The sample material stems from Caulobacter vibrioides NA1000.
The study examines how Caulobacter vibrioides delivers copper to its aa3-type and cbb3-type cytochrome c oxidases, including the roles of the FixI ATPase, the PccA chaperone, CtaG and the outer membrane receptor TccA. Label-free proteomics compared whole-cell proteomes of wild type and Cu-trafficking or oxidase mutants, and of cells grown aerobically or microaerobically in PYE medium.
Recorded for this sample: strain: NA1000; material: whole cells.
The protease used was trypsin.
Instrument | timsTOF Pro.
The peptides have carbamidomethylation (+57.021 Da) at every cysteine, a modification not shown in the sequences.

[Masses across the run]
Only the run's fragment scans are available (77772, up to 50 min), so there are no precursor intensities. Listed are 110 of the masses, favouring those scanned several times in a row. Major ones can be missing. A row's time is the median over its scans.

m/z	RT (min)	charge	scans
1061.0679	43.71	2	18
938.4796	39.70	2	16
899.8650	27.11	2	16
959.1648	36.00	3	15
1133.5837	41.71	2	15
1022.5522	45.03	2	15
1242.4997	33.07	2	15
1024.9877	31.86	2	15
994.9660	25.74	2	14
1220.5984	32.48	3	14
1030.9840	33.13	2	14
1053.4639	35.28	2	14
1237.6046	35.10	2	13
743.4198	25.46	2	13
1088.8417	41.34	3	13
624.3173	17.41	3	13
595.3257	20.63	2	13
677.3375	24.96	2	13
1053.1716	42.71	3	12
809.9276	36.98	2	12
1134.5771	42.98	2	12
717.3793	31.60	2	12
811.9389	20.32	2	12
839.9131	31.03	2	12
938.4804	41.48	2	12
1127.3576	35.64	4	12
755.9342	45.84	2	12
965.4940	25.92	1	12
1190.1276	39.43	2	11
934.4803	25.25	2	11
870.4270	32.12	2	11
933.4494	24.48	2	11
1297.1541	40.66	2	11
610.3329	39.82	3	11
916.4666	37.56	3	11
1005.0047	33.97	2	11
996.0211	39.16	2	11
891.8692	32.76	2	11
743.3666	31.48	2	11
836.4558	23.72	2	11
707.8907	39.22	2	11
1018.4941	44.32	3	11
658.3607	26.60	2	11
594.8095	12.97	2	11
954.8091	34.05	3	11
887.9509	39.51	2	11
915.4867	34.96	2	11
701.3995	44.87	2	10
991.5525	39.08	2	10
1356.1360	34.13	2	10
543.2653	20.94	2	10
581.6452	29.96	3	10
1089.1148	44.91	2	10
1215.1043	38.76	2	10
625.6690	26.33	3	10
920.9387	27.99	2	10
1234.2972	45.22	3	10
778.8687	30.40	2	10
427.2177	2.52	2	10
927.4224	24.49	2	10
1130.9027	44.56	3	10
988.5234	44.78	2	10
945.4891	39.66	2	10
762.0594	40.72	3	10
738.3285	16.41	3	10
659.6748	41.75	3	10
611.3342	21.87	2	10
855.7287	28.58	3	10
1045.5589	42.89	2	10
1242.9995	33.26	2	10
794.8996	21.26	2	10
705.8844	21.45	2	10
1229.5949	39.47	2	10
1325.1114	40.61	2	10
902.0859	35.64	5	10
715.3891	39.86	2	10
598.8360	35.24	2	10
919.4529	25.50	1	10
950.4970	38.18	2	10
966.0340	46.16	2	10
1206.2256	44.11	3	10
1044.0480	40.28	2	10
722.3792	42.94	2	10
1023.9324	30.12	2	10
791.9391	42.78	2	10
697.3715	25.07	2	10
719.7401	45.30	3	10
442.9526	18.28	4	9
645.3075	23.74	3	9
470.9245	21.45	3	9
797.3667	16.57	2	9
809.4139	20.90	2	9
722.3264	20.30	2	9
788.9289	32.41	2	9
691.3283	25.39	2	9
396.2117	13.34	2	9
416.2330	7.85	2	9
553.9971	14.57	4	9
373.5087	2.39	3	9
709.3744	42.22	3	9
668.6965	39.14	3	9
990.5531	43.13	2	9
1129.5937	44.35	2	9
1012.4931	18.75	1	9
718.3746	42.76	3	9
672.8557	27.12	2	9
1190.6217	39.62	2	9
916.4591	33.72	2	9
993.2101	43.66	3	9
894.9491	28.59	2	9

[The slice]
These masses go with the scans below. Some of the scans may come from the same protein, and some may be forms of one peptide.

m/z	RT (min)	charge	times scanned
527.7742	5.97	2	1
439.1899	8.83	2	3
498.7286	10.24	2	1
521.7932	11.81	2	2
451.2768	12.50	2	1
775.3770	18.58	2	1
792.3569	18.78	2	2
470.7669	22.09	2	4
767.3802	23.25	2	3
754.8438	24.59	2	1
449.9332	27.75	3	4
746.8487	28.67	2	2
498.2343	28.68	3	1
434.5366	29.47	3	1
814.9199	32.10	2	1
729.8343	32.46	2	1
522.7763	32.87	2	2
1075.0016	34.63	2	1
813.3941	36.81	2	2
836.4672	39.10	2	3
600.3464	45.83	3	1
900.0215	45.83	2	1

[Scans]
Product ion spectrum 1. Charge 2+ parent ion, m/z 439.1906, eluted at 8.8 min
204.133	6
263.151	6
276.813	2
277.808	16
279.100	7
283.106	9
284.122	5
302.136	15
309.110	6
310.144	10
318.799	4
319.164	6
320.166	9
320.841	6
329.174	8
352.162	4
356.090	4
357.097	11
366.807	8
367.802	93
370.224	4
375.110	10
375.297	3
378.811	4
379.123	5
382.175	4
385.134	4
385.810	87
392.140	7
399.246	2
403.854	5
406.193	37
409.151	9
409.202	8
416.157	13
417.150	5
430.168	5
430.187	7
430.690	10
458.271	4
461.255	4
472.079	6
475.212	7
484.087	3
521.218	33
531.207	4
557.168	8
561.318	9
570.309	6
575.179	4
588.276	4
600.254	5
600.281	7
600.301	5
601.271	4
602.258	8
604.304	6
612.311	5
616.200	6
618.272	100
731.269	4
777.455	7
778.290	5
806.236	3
Sequence: VCPDSN(+0.98)GK
Confidence: 95%
Runners-up: none found
From: 17 kDa surface antigen (CCNA_01386, A0A0H3C987)
Peak assignments:
y2	204.133
y3	319.164
y4	406.193
y5	521.218
y6	618.272
y7	778.290
b7	731.269
y3-NH3	302.136
y6-H2O	600.254
precursor-H2O++	430.187

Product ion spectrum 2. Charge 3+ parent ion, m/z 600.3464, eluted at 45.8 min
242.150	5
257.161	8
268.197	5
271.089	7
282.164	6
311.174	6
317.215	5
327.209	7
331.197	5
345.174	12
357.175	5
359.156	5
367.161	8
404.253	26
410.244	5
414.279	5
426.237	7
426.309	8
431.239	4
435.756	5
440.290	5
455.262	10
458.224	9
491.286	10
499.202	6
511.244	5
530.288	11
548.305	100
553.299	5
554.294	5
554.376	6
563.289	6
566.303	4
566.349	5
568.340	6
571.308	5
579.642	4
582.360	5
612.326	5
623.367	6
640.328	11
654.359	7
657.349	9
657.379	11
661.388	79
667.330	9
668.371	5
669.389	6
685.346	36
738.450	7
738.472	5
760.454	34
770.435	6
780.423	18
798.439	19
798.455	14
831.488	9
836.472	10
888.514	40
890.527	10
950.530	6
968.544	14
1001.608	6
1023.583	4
Sequence: TEGAVLGGLLGAVIGSSIGK
Confidence: 99%
Runners-up: none found
From: 17 kDa surface antigen (CCNA_01386, A0A0H3C987)
Peak assignments:
y3	317.215
y4	404.253
y5	491.286
y6	548.305
y7	661.388
y7++	331.197
y8	760.454
y9	831.488
y10	888.514
y11	1001.608
b4	359.156
b5	458.224
b6	571.308
b8	685.346
b9	798.439
b11	968.544
y6-H2O	530.288
y10-H2O++	435.756
b6-H2O	553.299
b8-H2O	667.330
b9-H2O	780.423
b11-H2O	950.530
internal LGA	242.150
internal IGSS	345.174
internal EGAV	357.175

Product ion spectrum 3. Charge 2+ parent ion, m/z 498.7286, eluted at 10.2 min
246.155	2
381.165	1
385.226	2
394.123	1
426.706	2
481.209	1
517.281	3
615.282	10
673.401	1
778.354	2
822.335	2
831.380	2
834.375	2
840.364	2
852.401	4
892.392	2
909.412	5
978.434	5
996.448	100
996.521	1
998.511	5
Sequence: SGGYDDARR
Confidence: 99%
Runners-up: none found
From: 17 kDa surface antigen (CCNA_01386, A0A0H3C987)
Peak assignments:
y4	517.281
y7	852.401
y7++	426.706
y8	909.412
b8	822.335
y3-NH3	385.226
y5-NH3	615.282
y6-NH3	778.354
y7-H2O	834.375
y8-NH3	892.392
precursor	996.448
internal YDD	394.123

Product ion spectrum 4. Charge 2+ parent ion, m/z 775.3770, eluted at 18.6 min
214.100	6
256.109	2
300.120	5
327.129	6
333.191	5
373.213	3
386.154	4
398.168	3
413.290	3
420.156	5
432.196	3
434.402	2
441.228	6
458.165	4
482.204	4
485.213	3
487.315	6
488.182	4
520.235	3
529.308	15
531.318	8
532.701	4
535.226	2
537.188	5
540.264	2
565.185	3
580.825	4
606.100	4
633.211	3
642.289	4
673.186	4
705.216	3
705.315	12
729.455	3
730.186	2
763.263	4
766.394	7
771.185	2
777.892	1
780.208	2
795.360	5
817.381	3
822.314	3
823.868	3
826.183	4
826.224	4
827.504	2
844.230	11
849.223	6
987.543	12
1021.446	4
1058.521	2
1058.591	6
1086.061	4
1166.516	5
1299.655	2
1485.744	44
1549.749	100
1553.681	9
Sequence: DAGM(+15.99)TACVAKPVSAR
Confidence: 90%
Runners-up: none found
From: histidine kinase (CCNA_01777, A0A0H3C7D7)
Peak assignments:
y3	333.191
y5	529.308
y8	827.504
y9	987.543
y10	1058.591
b8	822.314
b10	1021.446
b4-CH4SO	327.129
precursor	1549.749

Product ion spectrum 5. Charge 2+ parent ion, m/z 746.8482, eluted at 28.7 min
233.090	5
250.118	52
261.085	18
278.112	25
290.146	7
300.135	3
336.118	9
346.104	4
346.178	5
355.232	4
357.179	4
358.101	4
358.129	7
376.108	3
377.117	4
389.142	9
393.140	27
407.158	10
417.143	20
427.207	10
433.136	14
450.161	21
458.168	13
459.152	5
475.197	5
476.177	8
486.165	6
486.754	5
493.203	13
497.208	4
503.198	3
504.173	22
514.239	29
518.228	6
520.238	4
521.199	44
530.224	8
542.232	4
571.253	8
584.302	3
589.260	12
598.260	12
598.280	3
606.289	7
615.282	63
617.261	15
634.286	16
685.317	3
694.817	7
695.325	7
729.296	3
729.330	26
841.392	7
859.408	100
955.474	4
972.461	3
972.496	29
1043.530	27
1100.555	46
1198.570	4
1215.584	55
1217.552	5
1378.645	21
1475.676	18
Sequence: NYDGALLMTSHDR
Confidence: 99%
Runners-up: none found
From: Probable ATP-binding protein YbiT (CCNA_01050, A0A0H3C5C8)
Peak assignments:
y2	290.146
y3	427.207
y4	514.239
y5	615.282
y7	859.408
y8	972.496
y8++	486.754
y9	1043.530
y10	1100.555
y11	1215.584
y12	1378.645
b2	278.112
b3	393.140
b4	450.161
b5	521.199
b6	634.286
y4-NH3	497.208
y5-NH3	598.260
y6-NH3	729.296
y7-H2O	841.392
y8-NH3	955.474
y11-NH3	1198.570
b2-NH3	261.085
b3-NH3	376.108
b4-NH3	433.136
b5-H2O	503.198
b5-NH3	504.173
b6-NH3	617.261
a2	250.118
a5	493.203
a6	606.289
internal YDG	336.118
internal LMT	346.178
internal GALL	355.232
internal DGAL	357.179
internal YDGA	407.158

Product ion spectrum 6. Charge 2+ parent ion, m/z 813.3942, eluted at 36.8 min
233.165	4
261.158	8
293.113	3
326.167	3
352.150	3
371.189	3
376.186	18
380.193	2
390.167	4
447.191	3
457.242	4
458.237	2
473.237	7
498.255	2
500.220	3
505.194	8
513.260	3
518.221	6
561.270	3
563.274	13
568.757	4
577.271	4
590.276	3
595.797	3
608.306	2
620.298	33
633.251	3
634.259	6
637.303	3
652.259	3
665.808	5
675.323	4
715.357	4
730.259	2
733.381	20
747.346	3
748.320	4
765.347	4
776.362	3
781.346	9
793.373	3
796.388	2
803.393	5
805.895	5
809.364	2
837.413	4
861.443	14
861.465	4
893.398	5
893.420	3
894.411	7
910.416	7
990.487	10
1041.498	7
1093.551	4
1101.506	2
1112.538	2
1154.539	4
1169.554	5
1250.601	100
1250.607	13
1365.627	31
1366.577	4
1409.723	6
Sequence: LFDPYEQLGSETAR
Confidence: 99%
Runners-up: none found
From: histidine kinase (CCNA_01777, A0A0H3C7D7)
Peak assignments:
y5	563.274
y6	620.298
y7	733.381
y8	861.443
y9	990.487
y10++	577.271
y11	1250.601
y12	1365.627
b2	261.158
b3	376.186
b4	473.237
b6	765.347
b7	893.398
y4-H2O	458.237
y10-NH3++	568.757
b6-H2O	747.346
a2	233.165
internal YE	293.113
internal EQL	371.189
internal PYE	390.167
internal DPYE	505.194
internal PYEQ	518.221

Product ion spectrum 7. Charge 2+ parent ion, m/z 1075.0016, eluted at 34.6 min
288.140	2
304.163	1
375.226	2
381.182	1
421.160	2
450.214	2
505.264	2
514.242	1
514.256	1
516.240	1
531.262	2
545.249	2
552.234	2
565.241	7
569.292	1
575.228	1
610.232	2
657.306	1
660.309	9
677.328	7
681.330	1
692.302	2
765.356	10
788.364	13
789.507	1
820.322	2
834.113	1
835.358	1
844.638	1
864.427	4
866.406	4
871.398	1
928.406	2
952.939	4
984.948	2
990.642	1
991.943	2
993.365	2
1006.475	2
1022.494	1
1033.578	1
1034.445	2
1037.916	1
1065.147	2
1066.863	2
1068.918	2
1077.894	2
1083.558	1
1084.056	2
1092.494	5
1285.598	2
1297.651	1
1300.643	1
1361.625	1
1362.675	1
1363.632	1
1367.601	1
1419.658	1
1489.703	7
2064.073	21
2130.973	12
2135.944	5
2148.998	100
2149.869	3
Sequence: MITGQEQPDDGIVSIDAGM(+15.99)R
Confidence: 90%
Runners-up: none found
From: Probable ATP-binding protein YbiT (CCNA_01050, A0A0H3C5C8)
Peak assignments:
y4	450.214
y5	565.241
y7	765.356
y8	864.427
y13	1361.625
y13++	681.330
y14	1489.703
y18++	952.939
b5	531.262
b6	660.309
b7	788.364
y13-CH4SO	1297.651
b5-NH3	514.242
precursor	2148.998

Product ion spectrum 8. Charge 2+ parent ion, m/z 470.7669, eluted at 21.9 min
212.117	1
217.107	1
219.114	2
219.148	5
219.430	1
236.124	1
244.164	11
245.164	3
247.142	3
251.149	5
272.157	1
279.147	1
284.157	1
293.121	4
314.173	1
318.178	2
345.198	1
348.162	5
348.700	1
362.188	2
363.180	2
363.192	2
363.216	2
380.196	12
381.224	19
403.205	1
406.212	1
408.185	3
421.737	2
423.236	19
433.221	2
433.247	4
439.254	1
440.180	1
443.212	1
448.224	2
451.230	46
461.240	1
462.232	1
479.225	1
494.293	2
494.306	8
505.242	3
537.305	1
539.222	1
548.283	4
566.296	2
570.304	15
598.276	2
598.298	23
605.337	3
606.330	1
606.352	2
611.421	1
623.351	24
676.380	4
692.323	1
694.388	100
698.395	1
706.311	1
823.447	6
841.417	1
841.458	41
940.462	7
Sequence: VFAEIHPK
Confidence: 99%
Runners-up: none found
From: Amino acid permease (CCNA_01242, A0A0H3C7N3)
Peak assignments:
y2	244.164
y3	381.224
y4	494.306
y5	623.351
y6	694.388
y7	841.458
b2	247.142
b3	318.178
y5-H2O	605.337
y5-NH3	606.330
y6-H2O	676.380
y7-H2O	823.447
a2	219.148
internal FA	219.114
internal IH	251.149
internal AEIH	451.230
internal FAEI	461.240

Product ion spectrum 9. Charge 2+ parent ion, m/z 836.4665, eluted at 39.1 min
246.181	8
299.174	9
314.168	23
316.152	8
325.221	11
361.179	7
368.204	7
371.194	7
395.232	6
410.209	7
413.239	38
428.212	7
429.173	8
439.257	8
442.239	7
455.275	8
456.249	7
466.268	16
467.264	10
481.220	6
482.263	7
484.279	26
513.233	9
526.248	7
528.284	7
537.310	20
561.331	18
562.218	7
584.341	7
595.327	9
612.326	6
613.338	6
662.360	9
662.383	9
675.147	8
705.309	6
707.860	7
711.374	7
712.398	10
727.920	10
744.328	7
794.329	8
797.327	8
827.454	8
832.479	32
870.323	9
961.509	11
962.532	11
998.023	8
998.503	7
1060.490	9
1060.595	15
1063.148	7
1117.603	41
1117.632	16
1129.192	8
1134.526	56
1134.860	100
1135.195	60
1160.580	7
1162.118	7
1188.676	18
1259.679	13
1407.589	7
Sequence: EALVAAGVEGLTVSEVK
Confidence: 99%
Runners-up: none found
From: Nitrogen regulatory protein P-II (glnK, A0A0H3C7U8)
Peak assignments:
y2	246.181
y5	561.331
y6	662.383
y8	832.479
y9	961.509
y10	1060.595
y11	1117.603
y13	1259.679
b3	314.168
b4	413.239
b5	484.279
b7	612.326
y15-NH3++	727.920
b4-H2O	395.232
b5-H2O	466.268
b6-H2O	537.310
a7	584.341
precursor-H2O++	827.454
internal VAAG	299.174
internal VSE	316.152

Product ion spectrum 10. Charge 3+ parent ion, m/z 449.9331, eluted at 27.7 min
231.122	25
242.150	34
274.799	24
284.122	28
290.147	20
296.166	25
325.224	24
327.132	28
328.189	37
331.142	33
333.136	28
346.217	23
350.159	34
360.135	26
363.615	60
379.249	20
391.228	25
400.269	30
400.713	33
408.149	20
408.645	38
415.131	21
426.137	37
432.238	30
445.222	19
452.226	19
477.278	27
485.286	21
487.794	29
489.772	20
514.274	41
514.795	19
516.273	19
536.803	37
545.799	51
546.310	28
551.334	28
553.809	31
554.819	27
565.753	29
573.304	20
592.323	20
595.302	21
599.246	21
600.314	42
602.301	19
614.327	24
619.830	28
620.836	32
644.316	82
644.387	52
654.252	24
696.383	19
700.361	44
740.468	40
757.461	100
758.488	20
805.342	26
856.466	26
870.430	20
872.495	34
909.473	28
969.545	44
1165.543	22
Sequence: IKHPDLPRPFK
Confidence: 99%
Runners-up: none found
From: Amino acid permease (CCNA_01242, A0A0H3C7N3)
Peak assignments:
y3	391.228
y5	644.387
y6	757.461
y7	872.495
y8	969.545
y8++	485.286
y9++	553.809
b3	379.249
b5++	296.166
b5-H2O	573.304

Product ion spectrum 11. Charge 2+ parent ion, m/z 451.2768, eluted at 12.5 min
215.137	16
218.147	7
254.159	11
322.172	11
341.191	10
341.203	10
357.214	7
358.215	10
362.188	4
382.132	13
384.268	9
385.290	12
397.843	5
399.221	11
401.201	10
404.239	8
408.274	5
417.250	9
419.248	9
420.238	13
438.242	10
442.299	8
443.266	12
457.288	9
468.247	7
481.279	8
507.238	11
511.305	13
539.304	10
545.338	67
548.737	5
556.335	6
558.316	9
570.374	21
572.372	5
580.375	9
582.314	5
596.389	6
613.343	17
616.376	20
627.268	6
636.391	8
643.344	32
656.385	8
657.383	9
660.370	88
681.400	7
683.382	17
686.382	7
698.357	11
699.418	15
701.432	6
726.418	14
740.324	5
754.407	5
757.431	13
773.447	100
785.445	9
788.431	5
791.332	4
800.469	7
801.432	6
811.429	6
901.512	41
Sequence: KLDKIER
Confidence: 90%
Runners-up: none found
From: Probable ATP-binding protein YbiT (CCNA_01050, A0A0H3C5C8)
Peak assignments:
y3	417.250
y4	545.338
y5	660.370
y6	773.447
b3	357.214
y5-NH3	643.344
y5-NH3++	322.172
b5-H2O	580.375

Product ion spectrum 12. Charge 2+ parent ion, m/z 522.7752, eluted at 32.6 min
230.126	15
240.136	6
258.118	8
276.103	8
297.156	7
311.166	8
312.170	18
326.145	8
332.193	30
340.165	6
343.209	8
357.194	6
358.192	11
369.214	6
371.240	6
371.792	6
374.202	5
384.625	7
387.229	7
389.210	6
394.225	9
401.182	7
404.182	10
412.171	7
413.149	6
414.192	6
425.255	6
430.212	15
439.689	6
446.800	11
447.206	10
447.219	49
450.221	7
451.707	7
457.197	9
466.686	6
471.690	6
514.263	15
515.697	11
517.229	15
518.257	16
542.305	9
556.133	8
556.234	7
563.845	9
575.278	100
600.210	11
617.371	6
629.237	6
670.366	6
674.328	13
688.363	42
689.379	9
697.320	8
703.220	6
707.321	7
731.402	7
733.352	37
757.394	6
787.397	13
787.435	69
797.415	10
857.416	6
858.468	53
Sequence: WAVLGAN(+0.98)GAGK
Confidence: 99%
Runners-up: none found
From: Probable ATP-binding protein YbiT (CCNA_01050, A0A0H3C5C8)
Peak assignments:
y4	332.193
y5	447.219
y6	518.257
y7	575.278
y8	688.363
y9	787.435
y10	858.468
b3	357.194
a2	230.126
precursor-NH3++	514.263

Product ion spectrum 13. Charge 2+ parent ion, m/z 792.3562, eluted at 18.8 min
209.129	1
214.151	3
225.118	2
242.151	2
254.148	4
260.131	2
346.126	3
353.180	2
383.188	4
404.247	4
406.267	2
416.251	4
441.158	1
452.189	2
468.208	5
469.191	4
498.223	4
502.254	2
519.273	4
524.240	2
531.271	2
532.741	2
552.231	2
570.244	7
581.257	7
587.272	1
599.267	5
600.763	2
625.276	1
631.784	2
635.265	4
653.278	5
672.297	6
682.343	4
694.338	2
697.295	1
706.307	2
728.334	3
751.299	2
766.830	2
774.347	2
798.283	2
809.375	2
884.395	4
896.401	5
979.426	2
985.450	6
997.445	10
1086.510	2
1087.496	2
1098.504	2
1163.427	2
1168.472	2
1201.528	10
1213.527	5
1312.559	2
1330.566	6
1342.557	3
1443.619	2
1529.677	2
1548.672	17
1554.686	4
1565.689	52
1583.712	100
Sequence: unidentified

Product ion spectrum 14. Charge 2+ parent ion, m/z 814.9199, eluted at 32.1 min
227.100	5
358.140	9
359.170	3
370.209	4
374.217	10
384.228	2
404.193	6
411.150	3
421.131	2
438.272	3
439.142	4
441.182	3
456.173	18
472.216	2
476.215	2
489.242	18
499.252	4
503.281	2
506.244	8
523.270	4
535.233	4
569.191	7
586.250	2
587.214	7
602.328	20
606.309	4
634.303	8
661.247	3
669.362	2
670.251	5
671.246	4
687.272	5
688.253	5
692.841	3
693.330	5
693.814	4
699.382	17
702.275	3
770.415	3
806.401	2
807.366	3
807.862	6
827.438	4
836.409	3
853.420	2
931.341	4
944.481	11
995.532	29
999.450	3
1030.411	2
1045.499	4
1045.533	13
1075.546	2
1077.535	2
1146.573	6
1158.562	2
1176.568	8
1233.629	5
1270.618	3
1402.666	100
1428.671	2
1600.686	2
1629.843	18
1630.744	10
Sequence: VMFQQPAGAPIQEGR
Confidence: 99%
Runners-up: none found
From: Conserved hypothetical membrane protein (CCNA_01257, A0A0H3C7I3)
Peak assignments:
y4	489.242
y5	602.328
y6	699.382
y7	770.415
y8	827.438
y10	995.532
b4	506.244
b5	634.303
y4-NH3	472.216
y12-H2O	1233.629
a5	606.309
precursor-NH3++	806.401
internal FQQ	404.193
internal MFQQ	535.233
Likely also present: AVAGALADQETVIEGGK (2+), giving b5 370.209, y5 503.281, b8 669.362, y11 1146.573

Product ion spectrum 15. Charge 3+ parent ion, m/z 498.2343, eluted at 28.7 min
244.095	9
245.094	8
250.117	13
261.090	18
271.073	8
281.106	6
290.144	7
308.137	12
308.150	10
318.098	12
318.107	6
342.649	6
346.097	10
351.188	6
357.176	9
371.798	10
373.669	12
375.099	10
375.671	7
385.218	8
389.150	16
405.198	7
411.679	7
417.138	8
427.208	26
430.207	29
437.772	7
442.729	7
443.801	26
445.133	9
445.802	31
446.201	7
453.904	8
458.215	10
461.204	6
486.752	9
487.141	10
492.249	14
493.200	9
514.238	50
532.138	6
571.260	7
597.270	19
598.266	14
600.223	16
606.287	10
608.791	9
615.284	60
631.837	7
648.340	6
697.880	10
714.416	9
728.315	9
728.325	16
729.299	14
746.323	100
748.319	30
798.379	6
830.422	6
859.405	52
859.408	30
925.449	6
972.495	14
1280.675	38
Same neutral mass as scan 5, at another charge and at about the same time. Recurring here: scan 5's y2, y3, y4, y5, y7, y8 and y8++.
Sequence: NYDGALLMTSHDR
Confidence: 99%
Runners-up: none found
From: Probable ATP-binding protein YbiT (CCNA_01050, A0A0H3C5C8)
Peak assignments:
y2	290.144
y3	427.208
y4	514.238
y5	615.284
y5++	308.150
y6	746.323
y6++	373.669
y7	859.408
y7++	430.207
y8	972.495
y8++	486.752
y5-H2O	597.270
y5-NH3	598.266
y6-H2O	728.315
y6-NH3	729.299
b2-NH3	261.090
a2	250.117
internal DGA	244.095
internal DGAL	357.176

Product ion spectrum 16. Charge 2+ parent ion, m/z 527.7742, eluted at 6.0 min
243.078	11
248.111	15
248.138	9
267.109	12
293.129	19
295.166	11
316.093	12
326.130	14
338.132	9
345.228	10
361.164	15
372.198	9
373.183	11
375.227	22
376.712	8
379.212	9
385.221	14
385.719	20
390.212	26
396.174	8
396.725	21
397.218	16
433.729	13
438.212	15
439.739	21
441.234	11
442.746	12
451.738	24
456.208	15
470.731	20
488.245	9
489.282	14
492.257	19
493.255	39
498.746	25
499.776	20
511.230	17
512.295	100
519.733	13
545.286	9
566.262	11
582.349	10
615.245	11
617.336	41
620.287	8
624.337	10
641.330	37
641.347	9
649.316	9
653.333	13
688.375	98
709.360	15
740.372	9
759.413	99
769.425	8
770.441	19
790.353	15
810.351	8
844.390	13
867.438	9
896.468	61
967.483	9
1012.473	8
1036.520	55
Sequence: ASHAAQVQSR
Confidence: 99%
Runners-up: none found
From: Probable ATP-binding protein YbiT (CCNA_01050, A0A0H3C5C8)
Peak assignments:
y3	390.212
y4	489.282
y5	617.336
y6	688.375
y7	759.413
y8	896.468
y9++	492.257
b5	438.212
b6	566.262
y3-H2O	372.198
y3-NH3	373.183
y8-H2O++	439.739

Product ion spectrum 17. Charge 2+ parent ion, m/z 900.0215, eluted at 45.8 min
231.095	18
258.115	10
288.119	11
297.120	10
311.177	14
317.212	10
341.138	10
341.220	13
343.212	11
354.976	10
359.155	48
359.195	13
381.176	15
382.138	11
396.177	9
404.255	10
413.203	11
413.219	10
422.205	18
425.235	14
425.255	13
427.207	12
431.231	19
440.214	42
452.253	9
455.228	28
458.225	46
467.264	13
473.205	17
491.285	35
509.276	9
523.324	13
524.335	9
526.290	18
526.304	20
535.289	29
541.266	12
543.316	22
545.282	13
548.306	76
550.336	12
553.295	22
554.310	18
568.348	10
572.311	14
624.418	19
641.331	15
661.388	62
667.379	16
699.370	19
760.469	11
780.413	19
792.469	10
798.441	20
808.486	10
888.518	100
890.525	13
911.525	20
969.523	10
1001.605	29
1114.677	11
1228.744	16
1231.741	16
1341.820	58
Same neutral mass as scan 2, in a different charge state and at about the same time. Recurring here: scan 2's b9, y4, y5, y6, y7, y8, y10 and y11.
Sequence: TEGAVLGGLLGAVIGSSIGK
Confidence: 99%
Runners-up: none found
From: 17 kDa surface antigen (CCNA_01386, A0A0H3C987)
Peak assignments:
y4	404.255
y5	491.285
y6	548.306
y7	661.388
y8	760.469
y10	888.518
y11	1001.605
y12	1114.677
y14	1228.744
y15	1341.820
b2	231.095
b3	288.119
b4	359.155
b5	458.225
b9	798.441
b10	911.525
b5-H2O	440.214
b6-H2O	553.295
b9-H2O	780.413
internal GAVL	341.220

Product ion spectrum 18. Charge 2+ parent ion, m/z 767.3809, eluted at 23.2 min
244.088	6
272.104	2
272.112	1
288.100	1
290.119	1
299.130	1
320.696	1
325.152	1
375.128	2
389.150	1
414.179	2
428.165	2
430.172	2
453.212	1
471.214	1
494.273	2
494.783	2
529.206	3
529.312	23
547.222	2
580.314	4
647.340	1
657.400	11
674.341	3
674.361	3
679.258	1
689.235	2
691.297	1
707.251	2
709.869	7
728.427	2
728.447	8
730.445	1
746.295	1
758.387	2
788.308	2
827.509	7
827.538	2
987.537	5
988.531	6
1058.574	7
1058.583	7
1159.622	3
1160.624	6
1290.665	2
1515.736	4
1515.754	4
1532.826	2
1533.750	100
Relative to scan 4, the neutral mass is about 15.99 Da lighter. Recurring here: scan 4's y5, y8, y9 and y10.
Sequence: DAGMTACVAKPVSAR
Confidence: 99%
Runners-up: none found
From: histidine kinase (CCNA_01777, A0A0H3C7D7)
Peak assignments:
y5	529.312
y6	657.400
y7	728.447
y8	827.509
y9	987.537
y9++	494.273
y10	1058.574
y11	1159.622
y11++	580.314
y12	1290.665
y13++	674.341
y14++	709.869
b4	375.128
b6	547.222
b7	707.251
b6-H2O	529.206
b7-H2O	689.235
b8-H2O	788.308
precursor-H2O++	758.387
precursor	1533.750
internal GMT-H2O	272.104
internal GMT	290.119

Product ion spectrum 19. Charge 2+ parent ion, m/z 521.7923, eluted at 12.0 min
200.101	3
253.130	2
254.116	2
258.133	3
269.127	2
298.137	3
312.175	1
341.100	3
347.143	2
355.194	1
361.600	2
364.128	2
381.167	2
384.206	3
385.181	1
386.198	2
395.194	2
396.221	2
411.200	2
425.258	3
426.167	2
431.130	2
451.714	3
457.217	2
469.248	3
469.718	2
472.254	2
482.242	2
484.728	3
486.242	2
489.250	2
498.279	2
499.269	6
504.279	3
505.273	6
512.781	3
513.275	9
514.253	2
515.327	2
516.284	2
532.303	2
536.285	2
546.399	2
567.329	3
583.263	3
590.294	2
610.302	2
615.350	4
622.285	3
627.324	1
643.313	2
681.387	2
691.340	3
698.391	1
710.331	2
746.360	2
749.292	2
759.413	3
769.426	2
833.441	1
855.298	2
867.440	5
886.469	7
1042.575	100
Sequence: RAAEAQVAAR
Confidence: 90%
Runners-up: none found
From: histidine kinase (CCNA_01777, A0A0H3C7D7)
Peak assignments:
y6	615.350
y9	886.469
b5	499.269
b6	627.324
b4-NH3	411.200
b5-NH3	482.242
b6-NH3	610.302
precursor-H2O++	512.781
precursor-NH3++	513.275
precursor	1042.575

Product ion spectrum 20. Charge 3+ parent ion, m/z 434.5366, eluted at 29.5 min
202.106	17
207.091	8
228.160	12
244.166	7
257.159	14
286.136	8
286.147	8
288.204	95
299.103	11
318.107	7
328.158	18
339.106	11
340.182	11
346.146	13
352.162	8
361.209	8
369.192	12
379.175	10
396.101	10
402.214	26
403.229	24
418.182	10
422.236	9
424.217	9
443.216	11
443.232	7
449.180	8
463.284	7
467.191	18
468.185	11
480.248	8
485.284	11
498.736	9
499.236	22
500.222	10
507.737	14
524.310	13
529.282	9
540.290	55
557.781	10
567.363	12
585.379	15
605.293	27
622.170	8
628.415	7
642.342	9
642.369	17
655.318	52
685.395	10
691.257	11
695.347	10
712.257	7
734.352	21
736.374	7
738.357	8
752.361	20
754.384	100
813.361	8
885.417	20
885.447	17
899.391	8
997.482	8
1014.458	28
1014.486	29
Sequence: MGVEMVDHDLR
Confidence: 99%
Runners-up: none found
From: histidine kinase (CCNA_01777, A0A0H3C7D7)
Peak assignments:
y2	288.204
y3	403.229
y4	540.290
y5	655.318
y5++	328.158
y6	754.384
y7	885.417
y7++	443.216
y8	1014.458
y8++	507.737
y6-H2O	736.374
y8-H2O++	498.736
internal VDH	352.162
internal VDHD	467.191

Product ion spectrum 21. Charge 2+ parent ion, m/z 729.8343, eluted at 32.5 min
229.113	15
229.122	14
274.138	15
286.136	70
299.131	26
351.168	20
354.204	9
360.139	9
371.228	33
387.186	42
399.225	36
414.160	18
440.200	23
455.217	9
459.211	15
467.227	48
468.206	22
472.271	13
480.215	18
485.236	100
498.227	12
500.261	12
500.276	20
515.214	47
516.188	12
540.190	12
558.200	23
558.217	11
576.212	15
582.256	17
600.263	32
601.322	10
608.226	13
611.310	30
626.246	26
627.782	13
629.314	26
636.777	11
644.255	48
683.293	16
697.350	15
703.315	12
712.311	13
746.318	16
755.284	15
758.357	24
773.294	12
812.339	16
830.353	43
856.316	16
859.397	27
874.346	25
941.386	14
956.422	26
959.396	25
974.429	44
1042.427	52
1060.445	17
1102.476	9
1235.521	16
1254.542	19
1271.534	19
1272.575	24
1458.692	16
Sequence: GIDITEETDPNSPA
Confidence: 99%
Runners-up: none found
From: Amino acid permease (CCNA_01242, A0A0H3C7N3)
Peak assignments:
y3	274.138
y5	485.236
y6	600.263
y8	830.353
y9	959.396
y10	1060.445
b3	286.136
b4	399.225
b5	500.276
b6	629.314
b7	758.357
b8	859.397
b9	974.429
b12	1272.575
y5-H2O	467.227
y5-NH3	468.206
y6-H2O	582.256
y7-H2O	683.293
y8-H2O	812.339
y9-H2O	941.386
y10-H2O	1042.427
y12-NH3	1271.534
b6-H2O	611.310
b9-H2O	956.422
b12-H2O	1254.542
a4	371.228
a6	601.322
internal TEE	360.139
internal DPNS	414.160
internal DITE	459.211

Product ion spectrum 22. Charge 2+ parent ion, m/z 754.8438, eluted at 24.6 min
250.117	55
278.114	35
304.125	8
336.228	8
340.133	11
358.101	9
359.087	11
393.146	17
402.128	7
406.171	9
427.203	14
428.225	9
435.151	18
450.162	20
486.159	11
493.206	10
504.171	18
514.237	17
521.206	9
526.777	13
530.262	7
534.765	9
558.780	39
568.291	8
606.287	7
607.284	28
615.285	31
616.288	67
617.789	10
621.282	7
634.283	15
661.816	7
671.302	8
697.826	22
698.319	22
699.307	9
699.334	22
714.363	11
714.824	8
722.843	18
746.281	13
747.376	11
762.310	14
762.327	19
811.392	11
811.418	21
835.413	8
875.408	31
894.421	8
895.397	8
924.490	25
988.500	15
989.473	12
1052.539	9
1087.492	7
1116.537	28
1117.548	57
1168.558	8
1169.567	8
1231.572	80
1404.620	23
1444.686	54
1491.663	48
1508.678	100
Compared with scan 5, the neutral mass is about 15.99 Da heavier. The peaks in common include that scan's b2, b3, b4, b5, b6, y3, y4 and y5. Moved by the same mass: that scan's y7 to 875.408, y8 to 988.500, y10 to 1116.537, y11 to 1231.572.
Sequence: NYDGALLM(+15.99)TSHDR
Confidence: 99%
Runners-up: none found
From: Probable ATP-binding protein YbiT (CCNA_01050, A0A0H3C5C8)
Peak assignments:
y3	427.203
y4	514.237
y5	615.285
y6	762.327
y7	875.408
y8	988.500
y9++	530.262
y10	1116.537
y10++	558.780
y11	1231.572
y11++	616.288
y12++	697.826
b2	278.114
b3	393.146
b4	450.162
b5	521.206
b6	634.283
b7	747.376
y6-CH4SO	698.319
y8-CH4SO	924.490
y10-CH4SO++	526.777
y11-H2O++	607.284
b5-NH3	504.171
a2	250.117
a5	493.206
a6	606.287
precursor-CH4SO++	722.843
precursor	1508.678

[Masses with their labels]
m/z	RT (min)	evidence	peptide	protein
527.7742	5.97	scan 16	ASHAAQVQSR	Probable ATP-binding protein YbiT (A0A0H3C5C8)
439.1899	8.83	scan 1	VCPDSN(+0.98)GK	17 kDa surface antigen (A0A0H3C987)
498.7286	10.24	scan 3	SGGYDDARR	17 kDa surface antigen (A0A0H3C987)
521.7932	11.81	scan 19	RAAEAQVAAR	histidine kinase (A0A0H3C7D7)
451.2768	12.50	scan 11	KLDKIER	Probable ATP-binding protein YbiT (A0A0H3C5C8)
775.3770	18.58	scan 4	DAGM(+15.99)TACVAKPVSAR	histidine kinase (A0A0H3C7D7)
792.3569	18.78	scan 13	no label	-
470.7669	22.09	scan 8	VFAEIHPK	Amino acid permease (A0A0H3C7N3)
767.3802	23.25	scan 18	DAGMTACVAKPVSAR	histidine kinase (A0A0H3C7D7)
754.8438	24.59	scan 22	NYDGALLM(+15.99)TSHDR	Probable ATP-binding protein YbiT (A0A0H3C5C8)
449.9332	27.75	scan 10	IKHPDLPRPFK	Amino acid permease (A0A0H3C7N3)
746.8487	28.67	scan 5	NYDGALLMTSHDR	Probable ATP-binding protein YbiT (A0A0H3C5C8)
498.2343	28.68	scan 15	NYDGALLMTSHDR	Probable ATP-binding protein YbiT (A0A0H3C5C8)
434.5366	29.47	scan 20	MGVEMVDHDLR	histidine kinase (A0A0H3C7D7)
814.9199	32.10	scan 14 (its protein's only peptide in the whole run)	VMFQQPAGAPIQEGR	Conserved hypothetical membrane protein (A0A0H3C7I3) (rests on one peptide)
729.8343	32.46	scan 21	GIDITEETDPNSPA	Amino acid permease (A0A0H3C7N3)
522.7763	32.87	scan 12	WAVLGAN(+0.98)GAGK	Probable ATP-binding protein YbiT (A0A0H3C5C8)
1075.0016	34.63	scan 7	MITGQEQPDDGIVSIDAGM(+15.99)R	Probable ATP-binding protein YbiT (A0A0H3C5C8)
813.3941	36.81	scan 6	LFDPYEQLGSETAR	histidine kinase (A0A0H3C7D7)
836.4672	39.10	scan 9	EALVAAGVEGLTVSEVK	glnK
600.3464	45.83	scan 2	TEGAVLGGLLGAVIGSSIGK	17 kDa surface antigen (A0A0H3C987)
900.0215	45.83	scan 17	TEGAVLGGLLGAVIGSSIGK	17 kDa surface antigen (A0A0H3C987)

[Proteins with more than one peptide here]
- Scans 1, 2, 3 and 17: 3 peptides of 17 kDa surface antigen (CCNA_01386, A0A0H3C987). These scans cover residues 90-109, 137-145 and 201-208 of its 213 residues.
- Scans 4, 6, 18, 19 and 20: 4 peptides of histidine kinase (CCNA_01777, A0A0H3C7D7). These scans cover residues 195-204, 262-272, 365-378 and 538-552 of its 560 residues.
- Scans 5, 7, 11, 12, 15, 16 and 22: 5 peptides of Probable ATP-binding protein YbiT (CCNA_01050, A0A0H3C5C8). These scans cover residues 46-65, 206-218, 282-291, 294-300 and 353-363 of its 542 residues.
- Scans 8, 10 and 21: 3 peptides of Amino acid permease (CCNA_01242, A0A0H3C7N3). These scans cover residues 385-392, 443-453 and 518-531 of its 531 residues.